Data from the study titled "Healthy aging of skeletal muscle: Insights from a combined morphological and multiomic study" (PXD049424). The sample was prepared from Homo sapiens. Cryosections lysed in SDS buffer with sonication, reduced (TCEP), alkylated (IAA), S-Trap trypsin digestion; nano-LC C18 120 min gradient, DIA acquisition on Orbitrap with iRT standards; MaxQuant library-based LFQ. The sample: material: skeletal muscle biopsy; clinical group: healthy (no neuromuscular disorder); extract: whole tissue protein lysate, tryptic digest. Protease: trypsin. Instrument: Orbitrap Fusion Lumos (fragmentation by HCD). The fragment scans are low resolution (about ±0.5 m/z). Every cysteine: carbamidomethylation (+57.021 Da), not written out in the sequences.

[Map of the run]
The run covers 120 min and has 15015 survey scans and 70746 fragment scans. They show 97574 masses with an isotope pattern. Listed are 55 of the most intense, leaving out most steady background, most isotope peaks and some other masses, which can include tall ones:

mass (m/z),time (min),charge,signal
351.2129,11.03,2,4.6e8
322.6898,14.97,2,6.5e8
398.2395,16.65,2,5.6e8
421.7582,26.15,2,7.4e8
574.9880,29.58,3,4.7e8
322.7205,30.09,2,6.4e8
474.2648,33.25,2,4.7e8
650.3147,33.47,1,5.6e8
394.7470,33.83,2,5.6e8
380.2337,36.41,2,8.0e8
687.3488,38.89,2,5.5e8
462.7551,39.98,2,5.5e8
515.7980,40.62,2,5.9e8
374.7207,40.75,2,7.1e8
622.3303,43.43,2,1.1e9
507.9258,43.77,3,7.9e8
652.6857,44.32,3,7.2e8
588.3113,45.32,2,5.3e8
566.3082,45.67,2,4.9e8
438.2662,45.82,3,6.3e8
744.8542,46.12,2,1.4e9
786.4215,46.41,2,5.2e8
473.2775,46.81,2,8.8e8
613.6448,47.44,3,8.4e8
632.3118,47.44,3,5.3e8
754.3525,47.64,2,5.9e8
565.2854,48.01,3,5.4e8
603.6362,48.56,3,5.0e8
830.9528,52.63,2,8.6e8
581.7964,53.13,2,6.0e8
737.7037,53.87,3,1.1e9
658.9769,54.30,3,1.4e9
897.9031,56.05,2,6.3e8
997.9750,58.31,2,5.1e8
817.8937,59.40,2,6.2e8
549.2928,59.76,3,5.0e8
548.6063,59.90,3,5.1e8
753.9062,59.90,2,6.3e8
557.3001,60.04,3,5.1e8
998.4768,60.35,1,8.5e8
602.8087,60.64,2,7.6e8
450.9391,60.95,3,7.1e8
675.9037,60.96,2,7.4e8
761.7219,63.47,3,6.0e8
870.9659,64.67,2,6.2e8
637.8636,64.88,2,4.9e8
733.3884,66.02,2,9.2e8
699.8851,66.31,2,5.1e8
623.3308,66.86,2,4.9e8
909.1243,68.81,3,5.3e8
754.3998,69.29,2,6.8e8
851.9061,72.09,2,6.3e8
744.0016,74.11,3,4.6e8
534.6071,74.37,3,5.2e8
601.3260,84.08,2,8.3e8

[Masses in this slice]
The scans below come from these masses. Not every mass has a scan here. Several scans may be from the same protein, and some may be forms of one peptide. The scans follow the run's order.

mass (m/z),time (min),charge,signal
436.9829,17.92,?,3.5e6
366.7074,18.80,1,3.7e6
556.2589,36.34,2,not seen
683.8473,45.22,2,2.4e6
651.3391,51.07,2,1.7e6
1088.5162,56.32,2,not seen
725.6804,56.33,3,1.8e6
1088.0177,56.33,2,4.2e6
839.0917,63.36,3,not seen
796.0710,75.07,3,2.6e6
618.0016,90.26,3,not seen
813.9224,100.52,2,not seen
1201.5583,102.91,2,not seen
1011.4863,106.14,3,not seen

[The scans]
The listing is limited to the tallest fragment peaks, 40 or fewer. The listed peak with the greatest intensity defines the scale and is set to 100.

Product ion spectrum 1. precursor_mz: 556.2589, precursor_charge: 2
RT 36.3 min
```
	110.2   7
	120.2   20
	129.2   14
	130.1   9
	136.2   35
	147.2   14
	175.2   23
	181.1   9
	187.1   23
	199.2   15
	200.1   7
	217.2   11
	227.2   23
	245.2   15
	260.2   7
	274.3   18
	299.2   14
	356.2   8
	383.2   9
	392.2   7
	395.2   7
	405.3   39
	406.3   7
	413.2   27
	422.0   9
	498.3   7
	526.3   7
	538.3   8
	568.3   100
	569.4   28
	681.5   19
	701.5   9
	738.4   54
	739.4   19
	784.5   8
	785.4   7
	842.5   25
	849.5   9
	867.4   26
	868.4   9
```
Peptide call: EDEGLYMVR
Confidence: 0.99
Could also be: none
Explained peaks: 175.2 (y1) | 274.3 (y2) | 405.3 (y3) | 568.3 (y4) | 681.5 (y5) | 738.4 (y6) | 867.4 (y7) | 245.2 (b2) | 849.5 (y7-H2O) | 227.2 (b2-H2O) | 356.2 (b3-H2O) | 413.2 (b4-H2O) | 526.3 (b5-H2O) | 217.2 (a2) | 136.2 (imm Y) | 406.3 (y3 isotope) | 569.4 (y4 isotope) | 739.4 (y6 isotope) | 868.4 (y7 isotope)

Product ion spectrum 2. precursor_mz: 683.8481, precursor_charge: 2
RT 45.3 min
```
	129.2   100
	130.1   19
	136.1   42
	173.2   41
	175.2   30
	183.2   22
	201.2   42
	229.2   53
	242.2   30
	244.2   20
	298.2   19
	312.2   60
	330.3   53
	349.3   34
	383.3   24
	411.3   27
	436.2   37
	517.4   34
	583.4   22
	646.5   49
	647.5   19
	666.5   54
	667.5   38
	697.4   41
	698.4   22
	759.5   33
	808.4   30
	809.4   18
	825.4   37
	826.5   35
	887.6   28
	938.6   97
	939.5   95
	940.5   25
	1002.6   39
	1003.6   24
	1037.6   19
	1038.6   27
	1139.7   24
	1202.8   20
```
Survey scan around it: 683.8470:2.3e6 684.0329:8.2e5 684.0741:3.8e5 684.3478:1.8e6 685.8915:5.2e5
Peptide call: LDTVLQNFSSDK
Confidence: 0.99
Could also be: none
Explained peaks: 349.3 (y3) | 436.2 (y4) | 583.4 (y5) | 697.4 (y6) | 825.4 (y7) | 938.6 (y8) | 1037.6 (y9) | 229.2 (b2) | 330.3 (b3) | 129.2 (y1-H2O) | 244.2 (y2-H2O) | 312.2 (b3-H2O) | 411.3 (b4-H2O) | 1202.8 (b11-H2O) | 201.2 (a2) | 698.4 (y6 isotope)

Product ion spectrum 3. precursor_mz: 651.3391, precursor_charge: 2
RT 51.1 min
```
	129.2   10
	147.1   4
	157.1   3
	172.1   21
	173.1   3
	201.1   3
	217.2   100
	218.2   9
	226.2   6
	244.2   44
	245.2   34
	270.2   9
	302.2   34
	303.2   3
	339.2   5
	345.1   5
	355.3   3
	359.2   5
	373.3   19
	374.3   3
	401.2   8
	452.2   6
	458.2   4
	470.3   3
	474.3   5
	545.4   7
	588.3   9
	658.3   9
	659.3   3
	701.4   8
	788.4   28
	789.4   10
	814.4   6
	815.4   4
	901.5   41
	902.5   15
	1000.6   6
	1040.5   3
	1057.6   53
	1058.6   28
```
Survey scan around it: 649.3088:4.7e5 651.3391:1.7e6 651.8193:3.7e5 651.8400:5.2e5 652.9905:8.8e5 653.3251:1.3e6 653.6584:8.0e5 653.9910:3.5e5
Peptide call: MIGVLSINDDPK
Confidence: 0.90
Could also be: none
Explained peaks: 147.1 (y1) | 244.2 (y2) | 359.2 (y3) | 474.3 (y4) | 588.3 (y5) | 701.4 (y6) | 788.4 (y7) | 901.5 (y8) | 1000.6 (y9) | 1057.6 (y10) | 302.2 (b3) | 401.2 (b4) | 129.2 (y1-H2O) | 226.2 (y2-H2O) | 217.2 (a2) | 373.3 (a4) | 789.4 (y7 isotope) | 902.5 (y8 isotope)

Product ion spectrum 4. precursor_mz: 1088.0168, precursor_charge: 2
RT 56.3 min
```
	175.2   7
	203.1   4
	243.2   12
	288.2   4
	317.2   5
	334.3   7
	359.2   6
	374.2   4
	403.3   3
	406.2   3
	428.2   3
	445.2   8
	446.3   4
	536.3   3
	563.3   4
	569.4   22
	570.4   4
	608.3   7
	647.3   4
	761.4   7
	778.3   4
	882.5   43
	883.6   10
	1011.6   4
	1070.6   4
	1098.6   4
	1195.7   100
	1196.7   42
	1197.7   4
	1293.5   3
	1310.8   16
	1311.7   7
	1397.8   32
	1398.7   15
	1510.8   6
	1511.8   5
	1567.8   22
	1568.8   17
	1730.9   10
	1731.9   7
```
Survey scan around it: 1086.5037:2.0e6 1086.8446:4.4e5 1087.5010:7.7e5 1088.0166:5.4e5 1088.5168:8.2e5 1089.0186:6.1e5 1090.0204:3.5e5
Peptide call: AMNQYGLSDPSEPSEPIALR
Confidence: 0.90
Could also be: none
Explained peaks: 288.2 (y2) | 359.2 (y3) | 569.4 (y5) | 882.5 (y8) | 1011.6 (y9) | 1098.6 (y10) | 1195.7 (y11) | 1310.8 (y12) | 1397.8 (y13) | 1510.8 (y14) | 1567.8 (y15) | 1730.9 (y16) | 203.1 (b2) | 317.2 (b3) | 445.2 (b4) | 608.3 (b5) | 778.3 (b7) | 1293.5 (b12) | 428.2 (b4-NH3) | 647.3 (b6-H2O) | 761.4 (b7-NH3) | 570.4 (y5 isotope) | 883.6 (y8 isotope) | 1196.7 (y11 isotope) | 1311.7 (y12 isotope) | 1398.7 (y13 isotope) | 1511.8 (y14 isotope) | 1568.8 (y15 isotope) | 1731.9 (y16 isotope)

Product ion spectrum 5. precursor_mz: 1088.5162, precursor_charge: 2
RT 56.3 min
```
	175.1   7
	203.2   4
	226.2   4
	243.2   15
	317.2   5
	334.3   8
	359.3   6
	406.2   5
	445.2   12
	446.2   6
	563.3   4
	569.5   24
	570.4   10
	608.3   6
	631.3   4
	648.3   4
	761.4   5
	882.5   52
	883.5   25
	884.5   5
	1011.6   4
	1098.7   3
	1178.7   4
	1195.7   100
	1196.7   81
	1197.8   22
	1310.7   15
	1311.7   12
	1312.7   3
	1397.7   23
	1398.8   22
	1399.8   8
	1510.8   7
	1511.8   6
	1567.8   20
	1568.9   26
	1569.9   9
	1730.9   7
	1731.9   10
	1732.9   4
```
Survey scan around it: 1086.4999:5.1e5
Peptide call: AMNQYGLSDPSEPSEPIALR as its M+1 isotope
Confidence: 0.50
Could also be: AMNQ[Deamidated]YGLSDPSEPSEPIALR (0.25)
Explained peaks under the best match: 359.3 (y3) | 569.5 (y5) | 882.5 (y8) | 1011.6 (y9) | 1098.7 (y10) | 1195.7 (y11) | 1310.7 (y12) | 1397.7 (y13) | 1510.8 (y14) | 1567.8 (y15) | 1730.9 (y16) | 203.2 (b2) | 317.2 (b3) | 445.2 (b4) | 608.3 (b5) | 1178.7 (y11-NH3) | 648.3 (b6-NH3) | 761.4 (b7-NH3) | 570.4 (y5 isotope) | 883.5 (y8 isotope) | 1196.7 (y11 isotope) | 1311.7 (y12 isotope) | 1398.8 (y13 isotope) | 1511.8 (y14 isotope)

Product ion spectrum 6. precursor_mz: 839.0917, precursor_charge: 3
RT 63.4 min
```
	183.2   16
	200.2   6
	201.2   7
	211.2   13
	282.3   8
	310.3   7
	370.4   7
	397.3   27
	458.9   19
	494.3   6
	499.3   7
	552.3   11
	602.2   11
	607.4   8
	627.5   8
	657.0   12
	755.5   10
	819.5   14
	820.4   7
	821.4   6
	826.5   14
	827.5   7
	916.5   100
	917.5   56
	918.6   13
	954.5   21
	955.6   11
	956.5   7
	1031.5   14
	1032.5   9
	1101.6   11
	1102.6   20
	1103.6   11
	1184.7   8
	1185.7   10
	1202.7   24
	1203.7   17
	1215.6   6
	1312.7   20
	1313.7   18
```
Peptide call: KGLAEQQAQFTPLADPPDIEFAK as its M+1 isotope
Confidence: 0.60
Could also be: KGLAEQQAQ[Deamidated]FTPLADPPDIEFAK (0.15)
Explained peaks under the best match: 183.2 (y3++) | 494.3 (y4) | 607.4 (y5) | 819.5 (y7) | 916.5 (y8) | 458.9 (y8++) | 1031.5 (y9) | 1102.6 (y10) | 1215.6 (y11) | 1312.7 (y12) | 657.0 (y12++) | 370.4 (b4) | 499.3 (b5) | 627.5 (b6) | 755.5 (b7) | 826.5 (b8) | 1101.6 (b10) | 1202.7 (b11) | 602.2 (b11++) | 200.2 (y2-H2O) | 201.2 (y2-NH3) | 282.3 (b3-NH3) | 954.5 (b9 or b18++) | 820.4 (y7 isotope) | 827.5 (b8 isotope) | 917.5 (y8 isotope) | 1032.5 (y9 isotope) | 1103.6 (y10 isotope) | 1203.7 (b11 isotope) | 1313.7 (y12 isotope)

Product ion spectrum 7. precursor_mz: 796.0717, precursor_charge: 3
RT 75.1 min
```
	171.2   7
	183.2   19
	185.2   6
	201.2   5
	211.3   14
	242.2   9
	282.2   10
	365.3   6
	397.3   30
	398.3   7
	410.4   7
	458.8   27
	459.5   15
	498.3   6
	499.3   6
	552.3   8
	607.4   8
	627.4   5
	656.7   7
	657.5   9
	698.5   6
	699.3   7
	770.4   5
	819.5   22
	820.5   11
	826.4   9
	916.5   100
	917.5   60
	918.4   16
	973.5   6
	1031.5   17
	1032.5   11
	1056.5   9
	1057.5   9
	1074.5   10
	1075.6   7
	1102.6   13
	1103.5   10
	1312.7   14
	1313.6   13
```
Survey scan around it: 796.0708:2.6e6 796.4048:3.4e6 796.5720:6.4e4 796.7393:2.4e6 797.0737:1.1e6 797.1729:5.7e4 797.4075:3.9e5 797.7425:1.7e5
Peptide call: GLAEQQAQFTPLADPPDIEFAK
Confidence: 0.99
Could also be: none
Explained peaks: 365.3 (y3) | 183.2 (y3++) | 607.4 (y5) | 819.5 (y7) | 410.4 (y7++) | 916.5 (y8) | 458.8 (y8++) | 1031.5 (y9) | 1102.6 (y10) | 1312.7 (y12) | 171.2 (b2) | 242.2 (b3) | 627.4 (b6) | 698.5 (b7) | 826.4 (b8) | 973.5 (b9) | 1074.5 (b10) | 201.2 (y2-NH3) | 1056.5 (b10-H2O) | 1057.5 (b10-NH3) | 820.5 (y7 isotope) | 917.5 (y8 isotope) | 1032.5 (y9 isotope) | 1075.6 (b10 isotope) | 1103.5 (y10 isotope) | 1313.6 (y12 isotope)

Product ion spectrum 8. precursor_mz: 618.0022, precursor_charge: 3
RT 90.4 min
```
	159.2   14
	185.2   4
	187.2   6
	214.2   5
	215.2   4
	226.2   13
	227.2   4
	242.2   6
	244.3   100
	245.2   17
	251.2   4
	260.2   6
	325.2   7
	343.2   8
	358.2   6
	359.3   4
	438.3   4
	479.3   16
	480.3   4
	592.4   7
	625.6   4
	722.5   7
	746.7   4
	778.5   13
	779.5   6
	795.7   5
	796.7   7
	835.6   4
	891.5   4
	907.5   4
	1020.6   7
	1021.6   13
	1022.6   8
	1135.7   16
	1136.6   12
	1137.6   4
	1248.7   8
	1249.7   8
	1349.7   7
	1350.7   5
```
Peptide call: TGTTLDEIWLHILDPK
Confidence: 0.99
Could also be: none
Explained peaks: 244.3 (y2) | 722.5 (y6) | 835.6 (y7) | 1021.6 (y8) | 746.7 (y12++) | 260.2 (b3) | 226.2 (y2-H2O) | 242.2 (b3-H2O) | 343.2 (b4-H2O) | 1022.6 (y8 isotope)

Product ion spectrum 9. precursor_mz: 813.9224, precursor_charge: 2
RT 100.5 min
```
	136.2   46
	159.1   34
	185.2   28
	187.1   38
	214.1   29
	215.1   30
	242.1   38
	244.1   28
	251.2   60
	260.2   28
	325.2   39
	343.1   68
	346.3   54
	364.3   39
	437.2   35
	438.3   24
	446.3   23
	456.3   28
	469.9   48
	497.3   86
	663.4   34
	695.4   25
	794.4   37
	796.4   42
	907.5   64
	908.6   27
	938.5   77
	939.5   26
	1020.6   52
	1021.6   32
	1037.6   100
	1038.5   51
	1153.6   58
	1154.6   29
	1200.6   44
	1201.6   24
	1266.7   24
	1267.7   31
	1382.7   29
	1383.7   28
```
Relative to scan 8, the neutral mass is about 225.15 Da lighter. Shared peaks include that scan's b3. Shifted by that mass: that scan's y6 to 497.3 (y4 here), y8 to 796.4 (y6 here).
Peptide call: TGTTLDEIWLHILD
Confidence: 0.99
Could also be: none
Explained peaks: 497.3 (y4) | 796.4 (y6) | 1038.5 (y8) | 1153.6 (y9) | 1266.7 (y10) | 260.2 (b3) | 1267.7 (b11) | 242.1 (b3-H2O) | 343.1 (b4-H2O) | 456.3 (b5-H2O) | 446.3 (a5) | 1154.6 (y9 isotope)

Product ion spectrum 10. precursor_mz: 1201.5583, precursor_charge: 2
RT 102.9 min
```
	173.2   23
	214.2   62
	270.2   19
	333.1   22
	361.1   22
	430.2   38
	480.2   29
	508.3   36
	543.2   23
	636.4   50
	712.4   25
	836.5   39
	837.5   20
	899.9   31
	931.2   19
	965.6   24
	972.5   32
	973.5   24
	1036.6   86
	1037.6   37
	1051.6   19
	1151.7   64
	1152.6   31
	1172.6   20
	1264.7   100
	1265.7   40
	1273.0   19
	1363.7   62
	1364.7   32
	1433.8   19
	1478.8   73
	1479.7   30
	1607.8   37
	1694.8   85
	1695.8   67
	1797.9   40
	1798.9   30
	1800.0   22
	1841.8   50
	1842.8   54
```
Peptide call: SLSCLFSEDVLDAESIQWFR
Confidence: 0.90
Could also be: none
Explained peaks: 508.3 (y3) | 636.4 (y4) | 836.5 (y6) | 965.6 (y7) | 1036.6 (y8) | 1151.7 (y9) | 1264.7 (y10) | 1363.7 (y11) | 1478.8 (y12) | 1607.8 (y13) | 1694.8 (y14) | 1841.8 (y15) | 270.2 (b3-H2O) | 430.2 (b4-H2O) | 543.2 (b5-H2O) | 173.2 (a2) | 837.5 (y6 isotope) | 1037.6 (y8 isotope) | 1152.6 (y9 isotope) | 1265.7 (y10 isotope) | 1364.7 (y11 isotope) | 1479.7 (y12 isotope) | 1695.8 (y14 isotope) | 1842.8 (y15 isotope)

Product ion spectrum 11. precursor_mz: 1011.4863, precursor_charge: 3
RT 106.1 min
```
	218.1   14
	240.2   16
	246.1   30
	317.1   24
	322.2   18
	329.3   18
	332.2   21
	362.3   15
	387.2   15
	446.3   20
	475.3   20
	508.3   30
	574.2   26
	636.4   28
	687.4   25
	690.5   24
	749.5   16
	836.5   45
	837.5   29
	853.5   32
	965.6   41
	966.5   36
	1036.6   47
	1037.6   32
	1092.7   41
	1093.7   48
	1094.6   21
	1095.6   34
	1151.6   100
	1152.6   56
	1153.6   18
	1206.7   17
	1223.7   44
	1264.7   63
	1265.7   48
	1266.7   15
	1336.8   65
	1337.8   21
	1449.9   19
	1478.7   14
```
Relative to scan 10, the neutral mass is about 630.34 Da heavier. Recurring here: scan 10's y3, y4, y6, y7, y8, y9, y10 and y12.
Peptide call: EKEPFSLSCLFSEDVLDAESIQWFR
Confidence: 0.90
Could also be: none
Explained peaks: 322.2 (y2) | 508.3 (y3) | 636.4 (y4) | 749.5 (y5) | 836.5 (y6) | 965.6 (y7) | 1036.6 (y8) | 1151.6 (y9) | 1264.7 (y10) | 1478.7 (y12) | 387.2 (b3) | 1092.7 (y18-H2O++) | 240.2 (b2-H2O) | 690.5 (a6) | 837.5 (y6 isotope) | 1037.6 (y8 isotope) | 1152.6 (y9 isotope) | 1265.7 (y10 isotope)

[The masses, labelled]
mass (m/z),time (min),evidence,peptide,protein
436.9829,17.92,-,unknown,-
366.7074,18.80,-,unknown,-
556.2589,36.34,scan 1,EDEGLYMVR,MYOM3
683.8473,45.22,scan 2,LDTVLQNFSSDK,NEB
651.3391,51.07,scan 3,MIGVLSINDDPK,NEB
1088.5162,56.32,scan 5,AMNQYGLSDPSEPSEPIALR as its M+1 isotope (uncertain),"MYOM3, if the peptide is right"
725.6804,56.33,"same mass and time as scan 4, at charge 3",AMNQYGLSDPSEPSEPIALR,MYOM3
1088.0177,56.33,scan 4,AMNQYGLSDPSEPSEPIALR,MYOM3
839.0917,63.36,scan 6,KGLAEQQAQFTPLADPPDIEFAK as its M+1 isotope (uncertain),"NEB, if the peptide is right"
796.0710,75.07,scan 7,GLAEQQAQFTPLADPPDIEFAK,NEB
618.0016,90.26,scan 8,TGTTLDEIWLHILDPK,MYOM3
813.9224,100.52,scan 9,TGTTLDEIWLHILD,MYOM3
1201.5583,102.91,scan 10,SLSCLFSEDVLDAESIQWFR,MYOM3
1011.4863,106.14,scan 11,EKEPFSLSCLFSEDVLDAESIQWFR,MYOM3

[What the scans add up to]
- Scans 1, 4, 8, 9, 10 and 11: 6 peptides of Myomesin-3 (MYOM3, Q5VTT5). These scans cover residues 284-308, 338-346, 577-596 and 1269-1284 of its 1437 residues. Scan 5 may belong here too.
- Scans 2, 3 and 7: 3 peptides of Nebulin (NEB, P20929). These scans cover residues 245-266, 409-420 and 608-619 of its 8525 residues. Scan 6 may belong here too.